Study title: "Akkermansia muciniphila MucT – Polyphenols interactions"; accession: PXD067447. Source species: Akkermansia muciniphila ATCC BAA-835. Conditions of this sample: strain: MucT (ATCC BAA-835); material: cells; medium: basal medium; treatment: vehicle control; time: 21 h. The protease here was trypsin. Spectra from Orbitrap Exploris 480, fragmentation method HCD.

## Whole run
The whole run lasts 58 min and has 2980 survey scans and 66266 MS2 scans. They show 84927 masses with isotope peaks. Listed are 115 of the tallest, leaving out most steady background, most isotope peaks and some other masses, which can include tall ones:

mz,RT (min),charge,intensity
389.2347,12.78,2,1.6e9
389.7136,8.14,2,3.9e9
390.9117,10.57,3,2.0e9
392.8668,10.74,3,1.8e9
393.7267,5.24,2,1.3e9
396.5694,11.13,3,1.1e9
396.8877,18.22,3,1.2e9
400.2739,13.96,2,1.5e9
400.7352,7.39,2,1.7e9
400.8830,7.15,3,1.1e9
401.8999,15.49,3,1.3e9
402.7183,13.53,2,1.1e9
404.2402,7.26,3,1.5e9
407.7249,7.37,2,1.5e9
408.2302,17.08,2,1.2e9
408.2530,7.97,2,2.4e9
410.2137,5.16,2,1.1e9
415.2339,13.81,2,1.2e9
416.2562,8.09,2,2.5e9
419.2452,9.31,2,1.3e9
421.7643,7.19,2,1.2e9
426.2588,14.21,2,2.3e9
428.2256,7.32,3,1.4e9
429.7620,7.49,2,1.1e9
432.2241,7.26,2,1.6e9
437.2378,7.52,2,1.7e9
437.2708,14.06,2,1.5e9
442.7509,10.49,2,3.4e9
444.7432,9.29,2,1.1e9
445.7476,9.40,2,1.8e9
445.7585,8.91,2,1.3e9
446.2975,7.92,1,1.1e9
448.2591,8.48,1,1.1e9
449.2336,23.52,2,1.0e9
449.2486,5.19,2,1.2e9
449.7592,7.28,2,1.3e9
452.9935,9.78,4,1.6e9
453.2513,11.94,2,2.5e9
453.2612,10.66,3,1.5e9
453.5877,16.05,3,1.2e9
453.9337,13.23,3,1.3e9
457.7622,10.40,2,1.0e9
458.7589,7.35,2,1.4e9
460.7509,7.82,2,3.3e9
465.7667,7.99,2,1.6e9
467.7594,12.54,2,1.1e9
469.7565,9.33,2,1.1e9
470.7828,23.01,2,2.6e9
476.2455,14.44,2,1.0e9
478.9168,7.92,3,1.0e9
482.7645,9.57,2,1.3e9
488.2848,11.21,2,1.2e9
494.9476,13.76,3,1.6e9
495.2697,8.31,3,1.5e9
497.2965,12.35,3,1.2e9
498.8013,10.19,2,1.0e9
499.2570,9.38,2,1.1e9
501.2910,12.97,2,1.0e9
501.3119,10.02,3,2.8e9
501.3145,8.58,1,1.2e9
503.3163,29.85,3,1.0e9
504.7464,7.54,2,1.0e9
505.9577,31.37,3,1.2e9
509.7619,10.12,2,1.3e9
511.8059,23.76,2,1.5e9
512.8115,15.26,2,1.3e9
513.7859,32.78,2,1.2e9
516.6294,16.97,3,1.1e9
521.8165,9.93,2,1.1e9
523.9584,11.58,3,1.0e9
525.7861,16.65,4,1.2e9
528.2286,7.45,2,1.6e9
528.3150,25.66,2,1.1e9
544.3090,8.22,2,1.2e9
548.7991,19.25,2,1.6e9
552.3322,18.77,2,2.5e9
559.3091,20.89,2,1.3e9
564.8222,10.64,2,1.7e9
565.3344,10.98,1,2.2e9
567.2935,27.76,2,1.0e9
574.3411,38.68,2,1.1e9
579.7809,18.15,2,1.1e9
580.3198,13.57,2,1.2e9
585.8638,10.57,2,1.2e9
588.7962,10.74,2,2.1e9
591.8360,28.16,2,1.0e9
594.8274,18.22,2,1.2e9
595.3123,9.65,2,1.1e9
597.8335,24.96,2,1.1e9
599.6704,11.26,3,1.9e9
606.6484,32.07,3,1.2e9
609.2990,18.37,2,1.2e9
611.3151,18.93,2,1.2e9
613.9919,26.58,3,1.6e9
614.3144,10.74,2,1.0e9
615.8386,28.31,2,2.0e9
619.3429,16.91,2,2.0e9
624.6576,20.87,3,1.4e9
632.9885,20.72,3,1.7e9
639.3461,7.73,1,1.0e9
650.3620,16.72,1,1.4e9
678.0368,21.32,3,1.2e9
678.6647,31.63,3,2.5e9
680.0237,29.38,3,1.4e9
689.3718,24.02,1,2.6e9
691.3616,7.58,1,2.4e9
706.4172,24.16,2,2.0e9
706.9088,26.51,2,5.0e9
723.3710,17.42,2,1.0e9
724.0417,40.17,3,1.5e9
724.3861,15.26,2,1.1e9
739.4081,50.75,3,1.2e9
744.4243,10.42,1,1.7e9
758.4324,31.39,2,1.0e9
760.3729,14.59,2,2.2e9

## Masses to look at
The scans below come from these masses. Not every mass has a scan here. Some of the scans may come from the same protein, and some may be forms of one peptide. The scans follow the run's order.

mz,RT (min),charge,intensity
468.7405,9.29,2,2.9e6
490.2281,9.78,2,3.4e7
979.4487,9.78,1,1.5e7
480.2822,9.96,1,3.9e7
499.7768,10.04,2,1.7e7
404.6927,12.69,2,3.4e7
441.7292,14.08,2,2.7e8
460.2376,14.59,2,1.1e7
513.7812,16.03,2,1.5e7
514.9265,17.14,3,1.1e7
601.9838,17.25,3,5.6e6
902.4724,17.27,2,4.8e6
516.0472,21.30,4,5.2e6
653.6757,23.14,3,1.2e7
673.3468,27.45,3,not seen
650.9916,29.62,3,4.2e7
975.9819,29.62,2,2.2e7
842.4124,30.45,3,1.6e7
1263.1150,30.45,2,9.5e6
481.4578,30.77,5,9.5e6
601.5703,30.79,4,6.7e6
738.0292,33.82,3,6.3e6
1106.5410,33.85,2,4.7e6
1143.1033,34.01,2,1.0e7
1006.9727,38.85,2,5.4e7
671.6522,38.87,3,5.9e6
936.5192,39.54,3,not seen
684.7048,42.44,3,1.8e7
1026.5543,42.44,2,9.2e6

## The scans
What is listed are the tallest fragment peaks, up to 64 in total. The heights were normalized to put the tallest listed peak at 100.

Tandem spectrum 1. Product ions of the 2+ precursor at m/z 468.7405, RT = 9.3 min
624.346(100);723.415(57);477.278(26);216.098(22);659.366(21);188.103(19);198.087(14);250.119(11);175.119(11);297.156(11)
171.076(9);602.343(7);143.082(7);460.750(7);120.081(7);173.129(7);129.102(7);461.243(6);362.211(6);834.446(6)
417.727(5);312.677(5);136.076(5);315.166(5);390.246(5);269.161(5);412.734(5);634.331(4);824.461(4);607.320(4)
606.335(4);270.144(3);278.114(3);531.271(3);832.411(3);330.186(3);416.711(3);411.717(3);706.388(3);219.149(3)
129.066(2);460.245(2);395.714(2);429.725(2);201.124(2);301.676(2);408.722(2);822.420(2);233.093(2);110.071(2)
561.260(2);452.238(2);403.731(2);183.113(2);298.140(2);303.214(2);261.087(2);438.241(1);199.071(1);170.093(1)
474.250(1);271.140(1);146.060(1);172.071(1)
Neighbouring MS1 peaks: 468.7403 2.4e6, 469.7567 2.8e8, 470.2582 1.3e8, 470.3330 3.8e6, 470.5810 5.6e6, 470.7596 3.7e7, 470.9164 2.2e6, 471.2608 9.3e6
Peak annotations:
129.102 → y1-H2O
136.076 → imm(Y)
250.119 → a2
261.087 → b2-NH3
278.114 → b2
301.676 → y5++
303.214 → y2
330.186 → y6++
411.717 → y7++
602.343 → y5
659.366 → y6
822.420 → y7
Ranked matches:
1. NYGPMARK (0.90)

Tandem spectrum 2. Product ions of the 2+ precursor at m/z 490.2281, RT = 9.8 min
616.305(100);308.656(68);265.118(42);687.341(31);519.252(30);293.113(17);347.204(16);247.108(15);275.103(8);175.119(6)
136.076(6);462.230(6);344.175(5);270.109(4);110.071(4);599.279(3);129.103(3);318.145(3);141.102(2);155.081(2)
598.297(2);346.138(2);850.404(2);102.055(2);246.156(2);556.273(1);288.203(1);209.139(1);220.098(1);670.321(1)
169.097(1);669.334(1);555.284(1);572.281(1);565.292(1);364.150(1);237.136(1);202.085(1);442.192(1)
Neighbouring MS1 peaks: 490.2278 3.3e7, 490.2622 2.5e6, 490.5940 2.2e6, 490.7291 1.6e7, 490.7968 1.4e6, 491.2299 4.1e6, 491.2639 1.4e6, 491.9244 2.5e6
Peak annotations:
102.055 → a1
136.076 → imm(Y)
141.102 → internal-AP-CO
155.081 → internal-PG
169.097 → internal-AP
175.119 → y1
246.156 → y2
265.118 → a2
270.109 → internal-PGD
275.103 → b2-H2O
293.113 → b2
308.656 → y6++
344.175 → y7++
346.138 → b3-H2O
347.204 → y3
364.150 → b3
442.192 → internal-PGDTA
462.230 → y4
519.252 → y5
598.297 → y6-H2O
599.279 → y6-NH3
616.305 → y6
669.334 → y7-H2O
670.321 → y7-NH3
687.341 → y7
850.404 → y8
Ranked matches:
1. EYAPGDTAR (0.99)

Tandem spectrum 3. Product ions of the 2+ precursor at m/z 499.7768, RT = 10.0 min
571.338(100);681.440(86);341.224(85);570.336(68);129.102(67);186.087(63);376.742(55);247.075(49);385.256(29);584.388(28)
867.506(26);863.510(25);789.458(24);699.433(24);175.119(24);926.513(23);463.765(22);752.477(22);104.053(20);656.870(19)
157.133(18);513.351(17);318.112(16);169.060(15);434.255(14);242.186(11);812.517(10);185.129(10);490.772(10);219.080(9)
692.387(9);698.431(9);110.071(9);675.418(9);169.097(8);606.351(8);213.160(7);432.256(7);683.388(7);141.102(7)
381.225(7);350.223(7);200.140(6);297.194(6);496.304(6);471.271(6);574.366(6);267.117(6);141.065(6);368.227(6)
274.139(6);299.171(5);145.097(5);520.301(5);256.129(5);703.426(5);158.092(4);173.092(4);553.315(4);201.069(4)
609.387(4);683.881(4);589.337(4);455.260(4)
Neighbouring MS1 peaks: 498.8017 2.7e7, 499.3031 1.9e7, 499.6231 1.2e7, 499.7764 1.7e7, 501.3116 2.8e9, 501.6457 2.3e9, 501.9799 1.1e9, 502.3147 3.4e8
Peak annotations:
104.053 → imm(M)
141.102 → internal-AP-CO
158.092 → y1-NH3
169.097 → internal-AP
175.119 → y1
200.140 → internal-AK
219.080 → a2
247.075 → b2
297.194 → internal-PAK
318.112 → b3
341.224 → y6++
368.227 → y3-NH3
376.742 → y7++
385.256 → y3
434.255 → y8++
490.772 → prec-H2O++
513.351 → y4
584.388 → y5
681.440 → y6
752.477 → y7
867.506 → y8
Ranked matches:
1. MDAPAKPIR (0.99)
Probable co-eluting peptide: LATATIHNTTAVKR, charge 3, m/z 499.62; its peaks: b2 185.129, y5 574.366, y6 675.418, y7 789.458, y8 926.513

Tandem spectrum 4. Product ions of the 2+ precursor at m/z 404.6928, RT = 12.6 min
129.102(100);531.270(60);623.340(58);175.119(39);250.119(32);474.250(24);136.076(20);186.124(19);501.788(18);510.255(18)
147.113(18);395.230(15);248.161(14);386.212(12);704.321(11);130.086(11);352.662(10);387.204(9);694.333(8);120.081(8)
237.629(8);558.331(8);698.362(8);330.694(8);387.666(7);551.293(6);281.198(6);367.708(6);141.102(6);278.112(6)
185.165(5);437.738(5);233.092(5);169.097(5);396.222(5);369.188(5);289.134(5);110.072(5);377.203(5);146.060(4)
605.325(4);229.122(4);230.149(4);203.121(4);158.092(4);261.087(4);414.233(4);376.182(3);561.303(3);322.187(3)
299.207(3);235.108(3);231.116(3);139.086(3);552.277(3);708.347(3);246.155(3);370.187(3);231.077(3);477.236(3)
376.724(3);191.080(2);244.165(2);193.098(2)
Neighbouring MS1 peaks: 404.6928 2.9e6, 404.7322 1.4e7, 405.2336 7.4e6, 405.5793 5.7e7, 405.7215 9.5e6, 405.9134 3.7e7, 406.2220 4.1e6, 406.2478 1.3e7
Compared with scan 1, the neutral mass is about 128.10 Da lighter. Recurring here: scan 1's b2. Moved by the same mass, divided by the ion's charge: that scan's y2 to 175.119 (y1 here), y5 to 474.250 (y4 here), y5++ to 237.629 (y4++ here), y6 to 531.270 (y5 here), y7 to 694.333 (y6 here).
Peak annotations:
136.076 → imm(Y)
158.092 → y1-NH3
175.119 → y1
237.629 → y4++
246.155 → y2
250.119 → a2
261.087 → b2-NH3
278.112 → b2
474.250 → y4
531.270 → y5
694.333 → y6
Ranked matches:
1. NYGPMAR (0.99)

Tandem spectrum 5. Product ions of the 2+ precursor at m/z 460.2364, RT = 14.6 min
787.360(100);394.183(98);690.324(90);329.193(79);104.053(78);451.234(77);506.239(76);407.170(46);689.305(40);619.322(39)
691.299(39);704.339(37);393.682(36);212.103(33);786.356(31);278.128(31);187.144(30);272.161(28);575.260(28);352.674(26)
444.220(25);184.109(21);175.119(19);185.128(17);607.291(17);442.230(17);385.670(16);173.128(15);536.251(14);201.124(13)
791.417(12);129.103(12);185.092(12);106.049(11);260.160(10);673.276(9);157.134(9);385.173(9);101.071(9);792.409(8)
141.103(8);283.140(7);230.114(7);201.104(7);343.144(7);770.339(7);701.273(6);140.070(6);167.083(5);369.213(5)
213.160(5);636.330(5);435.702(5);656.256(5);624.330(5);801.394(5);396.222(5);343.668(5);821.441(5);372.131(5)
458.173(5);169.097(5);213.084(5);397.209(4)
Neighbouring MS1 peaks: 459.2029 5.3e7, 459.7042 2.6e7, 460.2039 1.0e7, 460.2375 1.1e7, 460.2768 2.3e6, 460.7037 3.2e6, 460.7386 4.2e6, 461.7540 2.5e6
Peak annotations:
101.071 → a1
175.119 → y1
212.103 → b2-H2O
213.084 → b2-NH3
230.114 → b2
278.128 → y2
283.140 → b3-H2O
396.222 → b4-H2O
397.209 → b4-NH3
407.170 → y3
451.234 → prec-H2O++
506.239 → y4
619.322 → y5
624.330 → b6-H2O
Ranked matches:
1. QTALVECR (0.99)
Probable co-eluting peptide: MPNMDGPR, charge 2, m/z 459.20; its peaks: y3 329.193, b3 343.144, y4 444.220, y5 575.260, y6 689.305, y7 786.356

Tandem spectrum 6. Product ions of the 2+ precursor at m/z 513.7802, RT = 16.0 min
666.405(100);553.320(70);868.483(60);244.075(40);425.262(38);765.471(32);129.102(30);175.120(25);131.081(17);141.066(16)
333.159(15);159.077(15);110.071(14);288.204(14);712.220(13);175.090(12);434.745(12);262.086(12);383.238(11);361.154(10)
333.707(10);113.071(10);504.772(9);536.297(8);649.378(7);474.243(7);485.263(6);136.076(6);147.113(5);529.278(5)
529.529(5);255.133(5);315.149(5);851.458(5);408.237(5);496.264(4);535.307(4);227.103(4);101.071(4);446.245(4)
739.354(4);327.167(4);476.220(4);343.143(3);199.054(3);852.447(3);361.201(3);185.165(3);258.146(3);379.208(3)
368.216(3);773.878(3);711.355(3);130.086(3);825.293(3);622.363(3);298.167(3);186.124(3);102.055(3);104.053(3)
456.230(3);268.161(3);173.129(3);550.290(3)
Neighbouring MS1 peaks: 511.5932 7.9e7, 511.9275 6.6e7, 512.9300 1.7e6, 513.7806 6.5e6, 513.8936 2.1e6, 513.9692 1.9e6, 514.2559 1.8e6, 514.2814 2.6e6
Peak annotations:
101.071 → imm(Q)
110.071 → imm(H)
131.081 → a2
141.066 → b2-H2O
159.077 → b2
175.120 → y1
244.075 → b3-H2O
262.086 → b3
288.204 → y2
333.159 → a4
333.707 → y5++
343.143 → b4-H2O
361.154 → b4
379.208 → internal-LQH
383.238 → y6++
408.237 → y3-NH3
425.262 → y3
434.745 → y7++
446.245 → a5
456.230 → b5-H2O
474.243 → b5
504.772 → prec-H2O++
535.307 → y4-H2O
536.297 → y4-NH3
553.320 → y4
649.378 → y5-NH3
666.405 → y5
739.354 → b7
765.471 → y6
851.458 → y7-NH3
852.447 → b8
868.483 → y7
Ranked matches:
1. GTCVLQHIR (0.99)

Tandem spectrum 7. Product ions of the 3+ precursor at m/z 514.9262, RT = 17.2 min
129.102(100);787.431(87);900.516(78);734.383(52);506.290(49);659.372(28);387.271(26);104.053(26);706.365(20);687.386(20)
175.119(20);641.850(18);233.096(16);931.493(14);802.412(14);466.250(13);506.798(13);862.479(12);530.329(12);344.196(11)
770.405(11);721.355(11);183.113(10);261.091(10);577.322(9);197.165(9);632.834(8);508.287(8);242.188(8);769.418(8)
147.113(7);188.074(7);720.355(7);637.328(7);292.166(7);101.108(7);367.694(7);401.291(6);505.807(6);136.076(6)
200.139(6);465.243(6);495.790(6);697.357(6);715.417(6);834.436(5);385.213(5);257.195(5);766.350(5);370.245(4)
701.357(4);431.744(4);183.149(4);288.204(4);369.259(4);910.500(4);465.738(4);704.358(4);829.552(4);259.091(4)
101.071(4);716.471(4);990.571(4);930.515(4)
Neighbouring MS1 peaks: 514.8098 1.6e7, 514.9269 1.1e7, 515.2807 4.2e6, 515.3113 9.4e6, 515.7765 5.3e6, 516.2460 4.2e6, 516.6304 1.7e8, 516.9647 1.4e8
Peak annotations:
101.108 → imm(K)
104.053 → imm(M)
136.076 → imm(Y)
175.119 → y1
233.096 → a2
261.091 → b2
344.196 → y3-NH3
367.694 → y6++
431.744 → y7++
495.790 → y8++
508.287 → y4
577.322 → y9++
632.834 → y10-H2O++
637.328 → y5
697.357 → y11-H2O++
706.365 → y11++
734.383 → y6
862.479 → y7
990.571 → y8
Ranked matches:
1. MEEYKKPEFSVR (0.99)
Probable co-eluting peptide: KLQEELLR, charge 2, m/z 514.81; its peaks: b2 242.188, y2 288.204, b3 370.245, y4 530.329, y5 659.372, y6 787.431, y7 900.516

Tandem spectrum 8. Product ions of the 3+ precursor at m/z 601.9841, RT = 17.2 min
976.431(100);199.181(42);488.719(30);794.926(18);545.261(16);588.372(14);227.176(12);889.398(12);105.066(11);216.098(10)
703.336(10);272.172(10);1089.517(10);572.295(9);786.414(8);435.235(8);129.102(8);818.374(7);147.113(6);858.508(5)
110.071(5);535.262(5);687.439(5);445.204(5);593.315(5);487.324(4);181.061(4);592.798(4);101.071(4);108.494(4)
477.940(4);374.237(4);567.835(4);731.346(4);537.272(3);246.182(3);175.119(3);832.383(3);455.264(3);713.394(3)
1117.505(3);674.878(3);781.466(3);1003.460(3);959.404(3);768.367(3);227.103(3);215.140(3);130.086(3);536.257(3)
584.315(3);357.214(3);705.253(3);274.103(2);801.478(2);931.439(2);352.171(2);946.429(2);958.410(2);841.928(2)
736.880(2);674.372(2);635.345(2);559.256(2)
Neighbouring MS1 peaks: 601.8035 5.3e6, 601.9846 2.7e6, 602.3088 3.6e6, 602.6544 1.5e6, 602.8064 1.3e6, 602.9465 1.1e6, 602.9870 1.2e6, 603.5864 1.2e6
Peak annotations:
101.071 → imm(Q)
129.102 → y1-H2O
130.086 → y1-NH3
147.113 → y1
216.098 → b2
246.182 → y2
357.214 → y3-NH3
374.237 → y3
487.324 → y4
535.262 → b4
559.256 → b10++
588.372 → y5
635.345 → y12++
687.439 → y6
713.394 → y13++
786.414 → y14-NH3++
794.926 → y14++
801.478 → y7
818.374 → b7
858.508 → y8
946.429 → b8
1003.460 → b9
1117.505 → b10
Ranked matches:
1. SQYRPGEQGNVTIQVK (0.99)
Probable co-eluting peptide: IISGEMHYPR, charge 2, m/z 601.80; its peaks: y1 175.119, b2 227.176, y2 272.172, y3 435.235, y4 572.295, y5 703.336, b7 768.367, y6 832.383, y7 889.398, b8 931.439, y8 976.431, y9 1089.517

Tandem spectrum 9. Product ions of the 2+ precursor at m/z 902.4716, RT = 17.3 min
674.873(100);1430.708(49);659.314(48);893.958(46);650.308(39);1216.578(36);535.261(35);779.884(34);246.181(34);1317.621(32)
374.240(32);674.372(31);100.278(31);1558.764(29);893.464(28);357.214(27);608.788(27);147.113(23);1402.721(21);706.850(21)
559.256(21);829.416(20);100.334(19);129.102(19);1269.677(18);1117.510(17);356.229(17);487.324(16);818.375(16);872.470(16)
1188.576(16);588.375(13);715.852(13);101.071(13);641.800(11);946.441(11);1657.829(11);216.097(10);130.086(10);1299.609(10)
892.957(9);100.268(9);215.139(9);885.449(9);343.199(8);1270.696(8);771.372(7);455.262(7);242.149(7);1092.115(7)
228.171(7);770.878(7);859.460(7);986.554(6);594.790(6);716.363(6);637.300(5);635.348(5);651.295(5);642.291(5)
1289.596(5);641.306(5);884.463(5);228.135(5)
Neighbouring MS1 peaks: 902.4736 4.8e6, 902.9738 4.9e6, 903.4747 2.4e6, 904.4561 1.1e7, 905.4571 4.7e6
Same neutral mass as scan 8, in a different charge state and at about the same time. The peaks in common include that scan's b10, b10++, y1, y2, y3, y4, y5 and y12++.
Peak annotations:
101.071 → imm(Q)
129.102 → y1-H2O
130.086 → y1-NH3
147.113 → y1
215.139 → internal-TI
216.097 → b2
228.135 → internal-QV
228.171 → y2-H2O
242.149 → internal-IQ
246.181 → y2
343.199 → internal-TIQ
356.229 → y3-H2O
357.214 → y3-NH3
374.240 → y3
487.324 → y4
535.261 → b4
559.256 → b10++
588.375 → y5
608.788 → b11++
635.348 → y12++
650.308 → b12-H2O++
659.314 → b12++
706.850 → b13-H2O++
715.852 → b13++
770.878 → b14-H2O++
771.372 → b14-NH3++
779.884 → b14++
818.375 → b7
829.416 → b15++
893.464 → prec-H2O++
893.958 → prec-NH3++
946.441 → b8
986.554 → y9
1117.510 → b10
1188.576 → a11
1216.578 → b11
1269.677 → y12
1299.609 → b12-H2O
1317.621 → b12
1430.708 → b13
1558.764 → b14
1657.829 → b15
Ranked matches:
1. SQYRPGEQGNVTIQVK (0.99)

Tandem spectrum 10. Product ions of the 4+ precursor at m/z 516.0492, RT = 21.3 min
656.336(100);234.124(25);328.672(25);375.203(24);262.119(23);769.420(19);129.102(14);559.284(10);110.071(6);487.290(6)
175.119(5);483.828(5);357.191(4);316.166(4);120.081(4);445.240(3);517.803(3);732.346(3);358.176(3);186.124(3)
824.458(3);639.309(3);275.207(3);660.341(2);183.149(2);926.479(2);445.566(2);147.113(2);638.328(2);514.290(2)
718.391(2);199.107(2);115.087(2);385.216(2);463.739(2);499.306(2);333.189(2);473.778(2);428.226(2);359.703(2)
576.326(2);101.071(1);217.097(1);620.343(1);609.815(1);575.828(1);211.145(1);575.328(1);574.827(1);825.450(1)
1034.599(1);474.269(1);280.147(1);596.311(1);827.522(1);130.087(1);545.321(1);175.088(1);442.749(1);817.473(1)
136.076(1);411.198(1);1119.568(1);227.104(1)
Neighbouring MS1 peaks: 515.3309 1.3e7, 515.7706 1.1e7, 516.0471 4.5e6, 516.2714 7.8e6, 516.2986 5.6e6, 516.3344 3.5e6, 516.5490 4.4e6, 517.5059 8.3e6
Peak annotations:
101.071 → imm(Q)
110.071 → imm(H)
120.081 → imm(F)
129.102 → y1-H2O
130.087 → y1-NH3
147.113 → y1
186.124 → b2
275.207 → y2
411.198 → b4-NH3
428.226 → b4
487.290 → y4
514.290 → b9++
517.803 → y9++
545.321 → y14+++
574.827 → y10++
575.328 → y10++ isotope
575.828 → y10++ 2nd isotope
576.326 → y10++ 3rd isotope
817.473 → y14++
824.458 → y7
1034.599 → y9
Ranked matches:
1. GKQNPFKINPLSIHPDKK (0.90)
Probable co-eluting peptide: NFLPPESAR, charge 2, m/z 515.77; its peaks: y1 175.119, b2 262.119, y3 333.189, b3 375.203, y5 559.284, y6 656.336, y7 769.420

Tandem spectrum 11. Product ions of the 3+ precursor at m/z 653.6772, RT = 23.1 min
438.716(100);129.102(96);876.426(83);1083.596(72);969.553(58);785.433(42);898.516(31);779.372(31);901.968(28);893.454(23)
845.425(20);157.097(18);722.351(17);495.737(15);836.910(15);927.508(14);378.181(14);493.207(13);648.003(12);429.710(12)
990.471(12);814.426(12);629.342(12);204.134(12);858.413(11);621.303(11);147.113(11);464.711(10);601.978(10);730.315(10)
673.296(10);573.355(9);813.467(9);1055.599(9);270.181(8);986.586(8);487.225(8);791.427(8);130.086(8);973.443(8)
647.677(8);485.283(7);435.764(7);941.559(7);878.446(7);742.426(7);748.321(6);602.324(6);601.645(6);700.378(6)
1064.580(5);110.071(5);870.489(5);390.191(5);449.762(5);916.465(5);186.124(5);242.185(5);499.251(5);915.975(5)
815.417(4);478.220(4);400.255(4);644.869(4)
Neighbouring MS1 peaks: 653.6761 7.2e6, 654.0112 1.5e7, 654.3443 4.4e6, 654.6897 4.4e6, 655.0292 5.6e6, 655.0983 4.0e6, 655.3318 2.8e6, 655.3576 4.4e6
Peak annotations:
129.102 → a2
130.086 → y1-NH3
147.113 → y1
157.097 → b2
186.124 → y2-H2O
204.134 → y2
242.185 → a3
270.181 → b3
378.181 → y4
390.191 → y8++
429.710 → y9-H2O++
438.716 → y9++
449.762 → b8++
485.283 → b9++
487.225 → y10-NH3++
493.207 → y5
495.737 → y10++
499.251 → internal-PGTKD
573.355 → b5
601.645 → y17+++
601.978 → y17+++ isotope
621.303 → y6
647.677 → prec-H2O+++
648.003 → prec-NH3+++
722.351 → y7
779.372 → y8
785.433 → b7
791.427 → b15++
836.910 → y16-NH3++
845.425 → y16++
858.413 → y9-H2O
876.426 → y9
878.446 → b17++
893.454 → y17-NH3++
898.516 → b8
901.968 → y17++
941.559 → a9
969.553 → b9
973.443 → y10-NH3
990.471 → y10
1055.599 → a10
1083.596 → b10
Ranked matches:
1. GVLFRPDIANPGTKDCAGK (0.99)

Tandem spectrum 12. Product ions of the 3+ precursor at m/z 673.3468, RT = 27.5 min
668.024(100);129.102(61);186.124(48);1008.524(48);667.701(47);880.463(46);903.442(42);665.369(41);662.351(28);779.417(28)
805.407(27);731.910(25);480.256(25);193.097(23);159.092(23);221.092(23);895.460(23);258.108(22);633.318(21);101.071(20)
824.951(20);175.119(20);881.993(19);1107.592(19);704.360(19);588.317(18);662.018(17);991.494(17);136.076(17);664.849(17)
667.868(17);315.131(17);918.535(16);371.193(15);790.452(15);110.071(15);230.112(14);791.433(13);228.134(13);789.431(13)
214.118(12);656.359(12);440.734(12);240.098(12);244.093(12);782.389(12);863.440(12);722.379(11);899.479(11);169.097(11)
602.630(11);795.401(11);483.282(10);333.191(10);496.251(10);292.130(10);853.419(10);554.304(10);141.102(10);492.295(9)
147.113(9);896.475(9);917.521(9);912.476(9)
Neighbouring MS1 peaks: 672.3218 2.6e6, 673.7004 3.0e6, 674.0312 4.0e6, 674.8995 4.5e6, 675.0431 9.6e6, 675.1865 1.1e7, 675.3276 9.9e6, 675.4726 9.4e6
Peak annotations:
101.071 → imm(Q)
129.102 → y1-H2O
136.076 → imm(Y)
147.113 → y1
193.097 → a2
221.092 → b2
292.130 → b3
633.318 → y7
704.360 → y8
805.407 → y9
899.479 → y20++
Ranked matches:
1. GYAPAGTPVQASITAATADGAK (0.90)

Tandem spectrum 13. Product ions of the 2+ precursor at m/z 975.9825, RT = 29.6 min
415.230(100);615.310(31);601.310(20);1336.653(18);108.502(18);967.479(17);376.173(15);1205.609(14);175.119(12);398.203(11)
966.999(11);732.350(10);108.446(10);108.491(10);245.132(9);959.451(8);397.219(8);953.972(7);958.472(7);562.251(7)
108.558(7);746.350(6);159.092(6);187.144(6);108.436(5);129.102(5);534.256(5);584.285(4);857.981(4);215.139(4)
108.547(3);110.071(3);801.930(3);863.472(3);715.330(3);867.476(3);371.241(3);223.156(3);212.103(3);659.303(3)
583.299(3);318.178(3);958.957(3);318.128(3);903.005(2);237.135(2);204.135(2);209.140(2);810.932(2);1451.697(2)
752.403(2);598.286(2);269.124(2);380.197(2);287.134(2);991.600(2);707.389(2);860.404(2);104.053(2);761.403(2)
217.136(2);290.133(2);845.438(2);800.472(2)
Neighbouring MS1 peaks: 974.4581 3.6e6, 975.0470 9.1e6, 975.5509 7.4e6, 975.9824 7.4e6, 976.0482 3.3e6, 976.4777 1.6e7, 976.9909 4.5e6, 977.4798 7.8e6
Peak annotations:
104.053 → imm(M)
175.119 → y1
187.144 → a2
215.139 → b2
371.241 → b3
598.286 → b5-NH3
615.310 → b5
707.389 → y6
715.330 → b13++
746.350 → b6
860.404 → y15-NH3++
863.472 → y8
1205.609 → y11
1336.653 → y12
Ranked matches:
1. LTREDMPNMGVNAFTVR (0.99)

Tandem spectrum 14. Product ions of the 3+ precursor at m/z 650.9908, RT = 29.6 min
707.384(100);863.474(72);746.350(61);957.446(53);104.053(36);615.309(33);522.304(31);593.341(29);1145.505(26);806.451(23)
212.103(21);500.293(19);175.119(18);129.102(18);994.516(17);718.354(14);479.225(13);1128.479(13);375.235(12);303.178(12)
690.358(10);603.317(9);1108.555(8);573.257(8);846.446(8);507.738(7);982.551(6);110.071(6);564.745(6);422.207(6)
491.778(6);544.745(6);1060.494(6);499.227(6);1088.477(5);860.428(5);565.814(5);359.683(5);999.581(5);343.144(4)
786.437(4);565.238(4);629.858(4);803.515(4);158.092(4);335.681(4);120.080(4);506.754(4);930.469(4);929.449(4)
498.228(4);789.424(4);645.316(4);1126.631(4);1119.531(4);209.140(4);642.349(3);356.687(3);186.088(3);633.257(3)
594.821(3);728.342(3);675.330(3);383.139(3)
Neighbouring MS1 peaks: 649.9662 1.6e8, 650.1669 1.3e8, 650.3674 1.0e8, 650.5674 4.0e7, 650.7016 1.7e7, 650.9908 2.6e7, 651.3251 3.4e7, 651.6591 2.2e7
The same neutral mass as scan 13, in a different charge state and at about the same time. Recurring here: that scan's b5, b6, y1, y6 and y8.
Peak annotations:
104.053 → imm(M)
120.080 → imm(F)
158.092 → y1-NH3
175.119 → y1
186.088 → internal-NA
212.103 → internal-PN
343.144 → internal-MPN
375.235 → y3
422.207 → b7++
479.225 → b8++
522.304 → y4
544.745 → b9++
564.745 → b10-NH3++
573.257 → b10++
593.341 → y5
615.309 → b5
645.316 → prec-NH3+++
690.358 → y6-NH3
707.384 → y6
718.354 → a6
728.342 → b6-H2O
746.350 → b6
789.424 → y7-NH3
806.451 → y7
846.446 → y8-NH3
863.474 → y8
929.449 → a8
957.446 → b8
994.516 → y9
1060.494 → a9
1088.477 → b9
1108.555 → y10
1128.479 → b10-NH3
1145.505 → b10
Ranked matches:
1. LTREDMPNMGVNAFTVR (0.99)

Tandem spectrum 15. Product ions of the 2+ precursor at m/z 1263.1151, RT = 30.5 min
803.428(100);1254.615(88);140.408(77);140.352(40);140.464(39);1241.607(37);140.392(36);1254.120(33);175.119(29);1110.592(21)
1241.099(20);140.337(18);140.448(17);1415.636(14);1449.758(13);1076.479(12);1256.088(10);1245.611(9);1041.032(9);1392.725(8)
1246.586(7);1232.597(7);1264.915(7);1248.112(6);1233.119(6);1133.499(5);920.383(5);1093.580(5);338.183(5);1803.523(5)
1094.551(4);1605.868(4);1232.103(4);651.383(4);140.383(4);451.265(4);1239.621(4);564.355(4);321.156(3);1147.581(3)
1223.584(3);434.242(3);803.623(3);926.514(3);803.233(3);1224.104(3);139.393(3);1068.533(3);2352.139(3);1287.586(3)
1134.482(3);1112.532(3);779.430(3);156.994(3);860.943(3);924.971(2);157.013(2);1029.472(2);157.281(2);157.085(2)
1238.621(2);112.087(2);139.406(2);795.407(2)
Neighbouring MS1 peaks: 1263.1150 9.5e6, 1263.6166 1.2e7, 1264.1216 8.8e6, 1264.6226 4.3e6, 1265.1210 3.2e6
Peak annotations:
112.087 → imm(R-NH3)
175.119 → y1
321.156 → y2-NH3
338.183 → y2
434.242 → y3-NH3
451.265 → y3
564.355 → y4
651.383 → y5
779.430 → y6
803.428 → y14++
860.943 → y15++
920.383 → b9
924.971 → y16++
926.514 → y7
1029.472 → b20-NH3++
1076.479 → b10
1093.580 → y9-NH3
1110.592 → y9
1133.499 → b11
1254.120 → prec-H2O++
1254.615 → prec-NH3++
1287.586 → b13
1392.725 → y12
1415.636 → b14
1449.758 → y13
1605.868 → y14
Ranked matches:
1. MTASGTQQDRGPGQPSFQSLLYR (0.99)

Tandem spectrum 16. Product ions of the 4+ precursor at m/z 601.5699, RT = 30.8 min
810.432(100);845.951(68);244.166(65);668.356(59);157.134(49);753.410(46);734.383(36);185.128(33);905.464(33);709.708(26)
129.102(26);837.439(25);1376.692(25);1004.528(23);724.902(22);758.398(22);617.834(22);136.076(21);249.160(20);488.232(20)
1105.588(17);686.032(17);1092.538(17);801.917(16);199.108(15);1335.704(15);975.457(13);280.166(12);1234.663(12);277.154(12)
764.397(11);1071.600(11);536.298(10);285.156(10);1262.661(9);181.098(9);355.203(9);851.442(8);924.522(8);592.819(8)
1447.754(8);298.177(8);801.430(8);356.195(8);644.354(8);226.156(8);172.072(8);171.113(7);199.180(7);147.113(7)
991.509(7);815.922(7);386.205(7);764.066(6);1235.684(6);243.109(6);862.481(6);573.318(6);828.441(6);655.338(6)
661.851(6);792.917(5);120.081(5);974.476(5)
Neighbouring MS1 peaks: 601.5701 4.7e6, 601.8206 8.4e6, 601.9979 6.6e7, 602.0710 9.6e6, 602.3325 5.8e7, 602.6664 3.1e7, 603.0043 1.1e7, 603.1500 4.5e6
Peak annotations:
120.081 → imm(F)
136.076 → imm(Y)
249.160 → a2
277.154 → b2
686.032 → y16+++
709.708 → y17+++
734.383 → y6
764.066 → y18+++
764.397 → y18+++ isotope
862.481 → y7
Ranked matches:
1. LYAPLFRMEEYKKPEFSVR (0.90)
Probable co-eluting peptide: LANGLTYFIRPNAEPK, charge 3, m/z 602.00; its peaks: y1 147.113, b2 185.128, y2 244.166, b4 356.195, y6 655.338, y9 1071.600, y10 1234.663, y11 1335.704

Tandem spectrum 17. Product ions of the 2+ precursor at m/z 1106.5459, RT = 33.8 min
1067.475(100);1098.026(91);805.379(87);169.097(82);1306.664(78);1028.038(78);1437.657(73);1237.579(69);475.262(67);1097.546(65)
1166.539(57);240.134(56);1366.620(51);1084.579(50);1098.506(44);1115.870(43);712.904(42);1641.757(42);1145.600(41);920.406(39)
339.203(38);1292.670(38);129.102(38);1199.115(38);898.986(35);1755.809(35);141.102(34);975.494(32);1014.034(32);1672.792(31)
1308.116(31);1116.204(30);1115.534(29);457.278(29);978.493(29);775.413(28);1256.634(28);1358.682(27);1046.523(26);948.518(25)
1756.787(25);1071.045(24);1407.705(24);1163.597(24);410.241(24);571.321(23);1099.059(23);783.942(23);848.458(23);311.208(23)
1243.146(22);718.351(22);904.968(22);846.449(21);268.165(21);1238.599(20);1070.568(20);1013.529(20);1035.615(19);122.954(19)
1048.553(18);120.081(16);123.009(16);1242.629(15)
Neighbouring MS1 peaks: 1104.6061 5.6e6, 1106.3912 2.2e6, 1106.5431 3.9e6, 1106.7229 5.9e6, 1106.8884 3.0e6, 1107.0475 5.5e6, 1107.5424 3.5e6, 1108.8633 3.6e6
Peak annotations:
120.081 → imm(F)
240.134 → b3-NH3
457.278 → b5
475.262 → y5
571.321 → b6
718.351 → y8
775.413 → b8
805.379 → y9
846.449 → b9
920.406 → y10
975.494 → b10
1046.523 → b11
1067.475 → y11
1097.546 → prec-H2O++
1098.026 → prec-NH3++
1145.600 → b12
1166.539 → y12
1237.579 → y13
1292.670 → b13
1366.620 → y14
1407.705 → b14
1437.657 → y15
1641.757 → y17
1755.809 → y18
Ranked matches:
1. AKGTVNGFAEAVFDSGADAAASR (0.90)

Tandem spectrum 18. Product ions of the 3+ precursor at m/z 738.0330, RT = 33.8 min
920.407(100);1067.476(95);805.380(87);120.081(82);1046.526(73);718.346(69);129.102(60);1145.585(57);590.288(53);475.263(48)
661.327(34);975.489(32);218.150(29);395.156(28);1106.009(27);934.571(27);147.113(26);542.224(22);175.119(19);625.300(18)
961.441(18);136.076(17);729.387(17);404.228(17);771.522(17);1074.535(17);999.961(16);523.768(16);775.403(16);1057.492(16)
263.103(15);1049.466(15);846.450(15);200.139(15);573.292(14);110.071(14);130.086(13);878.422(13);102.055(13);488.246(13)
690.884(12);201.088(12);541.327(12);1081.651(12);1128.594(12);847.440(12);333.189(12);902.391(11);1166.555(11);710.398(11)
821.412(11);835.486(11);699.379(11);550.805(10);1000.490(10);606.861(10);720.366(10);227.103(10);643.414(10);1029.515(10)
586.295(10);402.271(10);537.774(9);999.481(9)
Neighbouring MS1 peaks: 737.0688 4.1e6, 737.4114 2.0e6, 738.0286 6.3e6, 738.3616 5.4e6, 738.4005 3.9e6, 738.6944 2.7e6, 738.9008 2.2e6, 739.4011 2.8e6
The same neutral mass as scan 17, at another charge and at about the same time. Recurring here: that scan's b11, b12, y5, y8, y9, y10, y11 and y12.
Peak annotations:
102.055 → imm(E)
120.081 → b3-H2O++
175.119 → y1
200.139 → b2
201.088 → internal-AE
263.103 → internal-FD
333.189 → y3
404.228 → y4
475.263 → y5
488.246 → b10++
523.768 → b11++
590.288 → y6
661.327 → y7
718.346 → y8
775.403 → b8
805.380 → y9
846.450 → b9
902.391 → y10-H2O
920.407 → y10
975.489 → b10
1046.526 → b11
1049.466 → y11-H2O
1067.476 → y11
1145.585 → b12
1166.555 → y12
Ranked matches:
1. AKGTVNGFAEAVFDSGADAAASR (0.90)

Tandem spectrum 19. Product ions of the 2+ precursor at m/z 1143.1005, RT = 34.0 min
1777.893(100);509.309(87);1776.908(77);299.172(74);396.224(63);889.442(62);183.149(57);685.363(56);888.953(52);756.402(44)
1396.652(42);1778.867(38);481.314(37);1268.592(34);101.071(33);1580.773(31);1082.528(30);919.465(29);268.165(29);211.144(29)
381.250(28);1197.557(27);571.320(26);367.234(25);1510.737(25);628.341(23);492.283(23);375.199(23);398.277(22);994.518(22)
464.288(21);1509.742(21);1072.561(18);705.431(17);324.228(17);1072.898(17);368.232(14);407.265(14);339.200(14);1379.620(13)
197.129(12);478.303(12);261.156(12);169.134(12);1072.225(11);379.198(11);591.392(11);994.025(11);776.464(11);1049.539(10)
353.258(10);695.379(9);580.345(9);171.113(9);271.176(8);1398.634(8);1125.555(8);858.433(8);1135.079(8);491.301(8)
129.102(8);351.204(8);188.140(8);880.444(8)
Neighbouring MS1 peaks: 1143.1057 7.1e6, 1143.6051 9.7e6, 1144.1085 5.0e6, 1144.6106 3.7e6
Peak annotations:
101.071 → imm(Q)
129.102 → y1-H2O
169.134 → internal-PV-CO
171.113 → b2
183.149 → internal-PI-CO
197.129 → internal-PV
211.144 → internal-PI
261.156 → y3
268.165 → internal-PVA
271.176 → a3
299.172 → b3
368.232 → a4
375.199 → y4
379.198 → b4-NH3
381.250 → internal-IPVA
396.224 → b4
407.265 → internal-PIPV
478.303 → internal-PIPVA
481.314 → a5
491.301 → b5-H2O
492.283 → b5-NH3
509.309 → b5
571.320 → y6
580.345 → internal-PVAIQA
591.392 → internal-PIPVAI
628.341 → y7
685.363 → y8
705.431 → b7
756.402 → y9
776.464 → b8
880.444 → y18-NH3++
888.953 → y18++
919.465 → y10
994.025 → y20++
1049.539 → y21-NH3++
1082.528 → y11
1197.557 → y12
1268.592 → y13
1379.620 → y14-NH3
1396.652 → y14
1509.742 → y15
1510.737 → y15 isotope
1580.773 → y16
1776.908 → y18
Ranked matches:
1. LGQPIPVAIQADYYAGGPVNGGK (0.99)

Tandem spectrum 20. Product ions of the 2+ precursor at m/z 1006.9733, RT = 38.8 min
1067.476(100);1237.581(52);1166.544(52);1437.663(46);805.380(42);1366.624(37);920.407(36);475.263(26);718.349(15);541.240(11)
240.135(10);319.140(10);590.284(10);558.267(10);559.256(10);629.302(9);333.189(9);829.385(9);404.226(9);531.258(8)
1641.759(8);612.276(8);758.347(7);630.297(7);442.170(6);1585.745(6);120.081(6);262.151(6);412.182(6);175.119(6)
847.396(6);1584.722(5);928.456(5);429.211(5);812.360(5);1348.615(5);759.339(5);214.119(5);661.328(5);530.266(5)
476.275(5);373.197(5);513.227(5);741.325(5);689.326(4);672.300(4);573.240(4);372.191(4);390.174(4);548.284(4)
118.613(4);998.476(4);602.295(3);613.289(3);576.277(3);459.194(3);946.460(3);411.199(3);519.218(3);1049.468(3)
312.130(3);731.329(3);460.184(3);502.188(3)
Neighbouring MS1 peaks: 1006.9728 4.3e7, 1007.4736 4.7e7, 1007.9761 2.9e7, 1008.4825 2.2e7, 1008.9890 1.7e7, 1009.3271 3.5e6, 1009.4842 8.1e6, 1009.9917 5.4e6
Against scan 18, the neutral mass is about 199.15 Da lighter. The peaks in common include that scan's y5, y6, y7, y8, y9, y10, y11 and y12. Moved by the same mass: that scan's b11 to 847.396 (b9 here), b12 to 946.460 (b10 here).
Peak annotations:
120.081 → imm(F)
175.119 → y1
214.119 → internal-VN
240.135 → b3-H2O
262.151 → y2
319.140 → internal-NGF
333.189 → y3
372.191 → b4
404.226 → y4
411.199 → b5-H2O
412.182 → b5-NH3
429.211 → b5
475.263 → y5
548.284 → a6
558.267 → b6-H2O
559.256 → b6-NH3
576.277 → b6
590.284 → y6
629.302 → b7-H2O
661.328 → y7
718.349 → y8
758.347 → b8-H2O
805.380 → y9
829.385 → b9-H2O
847.396 → b9
920.407 → y10
928.456 → b10-H2O
946.460 → b10
1049.468 → y11-H2O
1067.476 → y11
1166.544 → y12
1237.581 → y13
1348.615 → y14-H2O
1366.624 → y14
1437.663 → y15
1584.722 → y16
1641.759 → y17
Ranked matches:
1. GTVNGFAEAVFDSGADAAASR (0.99)

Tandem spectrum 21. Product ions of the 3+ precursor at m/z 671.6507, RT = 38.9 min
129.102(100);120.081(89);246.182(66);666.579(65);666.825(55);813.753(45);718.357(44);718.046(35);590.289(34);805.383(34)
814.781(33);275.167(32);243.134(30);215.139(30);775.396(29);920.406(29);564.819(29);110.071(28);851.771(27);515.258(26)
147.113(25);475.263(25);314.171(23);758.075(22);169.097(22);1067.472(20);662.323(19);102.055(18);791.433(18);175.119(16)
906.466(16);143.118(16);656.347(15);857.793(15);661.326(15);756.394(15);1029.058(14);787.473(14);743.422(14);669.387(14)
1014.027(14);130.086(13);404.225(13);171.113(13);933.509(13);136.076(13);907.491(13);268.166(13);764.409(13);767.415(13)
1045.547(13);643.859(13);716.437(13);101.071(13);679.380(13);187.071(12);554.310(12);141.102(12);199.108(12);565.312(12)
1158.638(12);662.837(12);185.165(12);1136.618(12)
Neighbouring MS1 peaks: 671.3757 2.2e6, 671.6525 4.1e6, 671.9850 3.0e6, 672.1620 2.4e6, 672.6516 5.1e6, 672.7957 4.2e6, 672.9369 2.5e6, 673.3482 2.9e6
The same neutral mass as scan 20, in a different charge state and at about the same time. The peaks in common include that scan's y1, y4, y5, y6, y7, y9, y10 and y11.
Peak annotations:
102.055 → imm(E)
120.081 → imm(F)
175.119 → y1
404.225 → y4
475.263 → y5
590.289 → y6
661.326 → y7
805.383 → y9
920.406 → y10
1067.472 → y11
Ranked matches:
1. GTVNGFAEAVFDSGADAAASR (0.90)

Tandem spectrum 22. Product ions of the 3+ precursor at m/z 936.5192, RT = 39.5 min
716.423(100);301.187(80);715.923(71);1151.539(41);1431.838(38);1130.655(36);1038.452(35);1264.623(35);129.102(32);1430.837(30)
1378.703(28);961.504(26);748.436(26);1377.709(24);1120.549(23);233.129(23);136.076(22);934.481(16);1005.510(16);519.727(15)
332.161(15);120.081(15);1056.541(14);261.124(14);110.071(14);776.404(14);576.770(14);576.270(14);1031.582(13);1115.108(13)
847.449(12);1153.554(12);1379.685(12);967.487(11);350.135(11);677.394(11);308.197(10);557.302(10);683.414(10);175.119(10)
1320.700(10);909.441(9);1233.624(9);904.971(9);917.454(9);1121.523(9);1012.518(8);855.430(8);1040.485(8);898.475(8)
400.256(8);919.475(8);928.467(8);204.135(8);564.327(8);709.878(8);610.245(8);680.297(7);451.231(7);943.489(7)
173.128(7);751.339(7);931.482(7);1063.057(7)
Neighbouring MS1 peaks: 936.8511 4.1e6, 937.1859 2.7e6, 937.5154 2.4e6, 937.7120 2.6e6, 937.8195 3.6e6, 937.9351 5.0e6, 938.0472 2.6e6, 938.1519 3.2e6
Peak annotations:
110.071 → imm(H)
129.102 → y1-H2O
204.135 → y2
301.187 → y3
308.197 → internal-IPP
400.256 → y4
451.231 → internal-LHEA
519.727 → b10++
576.270 → b11++
576.770 → b11++ isotope
680.297 → b6
683.414 → y7
715.923 → y15++
716.423 → y15++ isotope
751.339 → b7
1038.452 → b10
1063.057 → b21++
1151.539 → b11
1264.623 → b12
1377.709 → b13
1378.703 → b13 isotope
1430.837 → y15
1431.838 → y15 isotope
Ranked matches:
1. NGELHEASAELLIPPAGQLLAPSVVPGK (0.90)

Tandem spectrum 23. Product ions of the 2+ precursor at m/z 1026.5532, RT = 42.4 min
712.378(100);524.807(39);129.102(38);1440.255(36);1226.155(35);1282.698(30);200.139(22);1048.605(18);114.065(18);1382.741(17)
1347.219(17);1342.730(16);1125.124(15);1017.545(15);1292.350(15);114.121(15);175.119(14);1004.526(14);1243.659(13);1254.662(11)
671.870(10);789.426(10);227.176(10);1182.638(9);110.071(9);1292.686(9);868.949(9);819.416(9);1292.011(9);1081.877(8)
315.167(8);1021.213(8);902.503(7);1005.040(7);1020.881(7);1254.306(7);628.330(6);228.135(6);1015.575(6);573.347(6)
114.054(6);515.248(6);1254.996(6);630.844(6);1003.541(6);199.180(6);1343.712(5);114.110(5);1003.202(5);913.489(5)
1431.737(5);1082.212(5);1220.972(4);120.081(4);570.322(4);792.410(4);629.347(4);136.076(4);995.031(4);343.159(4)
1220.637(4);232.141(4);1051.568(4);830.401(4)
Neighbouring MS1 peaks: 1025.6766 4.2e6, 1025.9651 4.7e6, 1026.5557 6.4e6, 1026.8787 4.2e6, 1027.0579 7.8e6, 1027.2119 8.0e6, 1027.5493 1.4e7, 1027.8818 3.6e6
Peak annotations:
120.081 → imm(F)
136.076 → imm(Y)
175.119 → y1
199.180 → a2
227.176 → b2
524.807 → y8++
629.347 → b6
630.844 → y10++
712.378 → y11++
792.410 → b7
1017.545 → prec-H2O++
1048.605 → y8
1243.659 → y10-NH3
Ranked matches:
1. LLVTSDYPDARVWTFLR (0.90)

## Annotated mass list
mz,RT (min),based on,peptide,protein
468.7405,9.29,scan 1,NYGPMARK,Alpha-2-macroglobulin domain protein (B2ULJ9)
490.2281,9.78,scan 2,EYAPGDTAR,Alpha-2-macroglobulin domain protein (B2ULJ9)
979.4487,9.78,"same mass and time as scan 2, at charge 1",EYAPGDTAR,Alpha-2-macroglobulin domain protein (B2ULJ9)
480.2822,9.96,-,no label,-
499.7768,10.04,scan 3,MDAPAKPIR,Alpha-2-macroglobulin domain protein (B2ULJ9)
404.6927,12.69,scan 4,NYGPMAR,Alpha-2-macroglobulin domain protein (B2ULJ9)
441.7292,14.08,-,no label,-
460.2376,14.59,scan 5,QTALVECR,Alpha-2-macroglobulin domain protein (B2ULJ9)
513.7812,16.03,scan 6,GTCVLQHIR,Alpha-2-macroglobulin domain protein (B2ULJ9)
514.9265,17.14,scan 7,MEEYKKPEFSVR,Alpha-2-macroglobulin domain protein (B2ULJ9)
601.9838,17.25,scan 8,SQYRPGEQGNVTIQVK,Alpha-2-macroglobulin domain protein (B2ULJ9)
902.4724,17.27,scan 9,SQYRPGEQGNVTIQVK,Alpha-2-macroglobulin domain protein (B2ULJ9)
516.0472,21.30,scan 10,GKQNPFKINPLSIHPDKK,Alpha-2-macroglobulin domain protein (B2ULJ9)
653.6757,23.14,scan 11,GVLFRPDIANPGTKDCAGK,Alpha-2-macroglobulin domain protein (B2ULJ9)
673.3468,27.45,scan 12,GYAPAGTPVQASITAATADGAK,Alpha-2-macroglobulin domain protein (B2ULJ9)
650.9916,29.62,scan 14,LTREDMPNMGVNAFTVR,Alpha-2-macroglobulin domain protein (B2ULJ9)
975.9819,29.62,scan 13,LTREDMPNMGVNAFTVR,Alpha-2-macroglobulin domain protein (B2ULJ9)
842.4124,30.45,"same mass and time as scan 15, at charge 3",MTASGTQQDRGPGQPSFQSLLYR,Alpha-2-macroglobulin domain protein (B2ULJ9)
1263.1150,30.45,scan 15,MTASGTQQDRGPGQPSFQSLLYR,Alpha-2-macroglobulin domain protein (B2ULJ9)
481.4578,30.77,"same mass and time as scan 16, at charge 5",LYAPLFRMEEYKKPEFSVR,Alpha-2-macroglobulin domain protein (B2ULJ9)
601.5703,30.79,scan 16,LYAPLFRMEEYKKPEFSVR,Alpha-2-macroglobulin domain protein (B2ULJ9)
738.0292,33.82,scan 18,AKGTVNGFAEAVFDSGADAAASR,Alpha-2-macroglobulin domain protein (B2ULJ9)
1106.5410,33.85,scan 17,AKGTVNGFAEAVFDSGADAAASR,Alpha-2-macroglobulin domain protein (B2ULJ9)
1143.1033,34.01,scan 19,LGQPIPVAIQADYYAGGPVNGGK,Alpha-2-macroglobulin domain protein (B2ULJ9)
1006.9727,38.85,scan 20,GTVNGFAEAVFDSGADAAASR,Alpha-2-macroglobulin domain protein (B2ULJ9)
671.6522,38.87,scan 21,GTVNGFAEAVFDSGADAAASR,Alpha-2-macroglobulin domain protein (B2ULJ9)
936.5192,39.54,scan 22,NGELHEASAELLIPPAGQLLAPSVVPGK,Alpha-2-macroglobulin domain protein (B2ULJ9)
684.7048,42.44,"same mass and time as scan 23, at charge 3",LLVTSDYPDARVWTFLR,Alpha-2-macroglobulin domain protein (B2ULJ9)
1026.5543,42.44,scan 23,LLVTSDYPDARVWTFLR,Alpha-2-macroglobulin domain protein (B2ULJ9)

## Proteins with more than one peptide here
- Scans 1, 2, 3, 4, 5, 6, 7, 8, 9, 10, 11, 12, 13, 14, 15, 16, 17, 18, 19, 20, 21, 22 and 23: 19 peptides of Alpha-2-macroglobulin domain protein (Amuc_1565, B2ULJ9). These scans cover residues 706-724, 784-834, 946-967, 973-981, 1040-1083, 1099-1167 and 1218-1271 of its 2125 residues.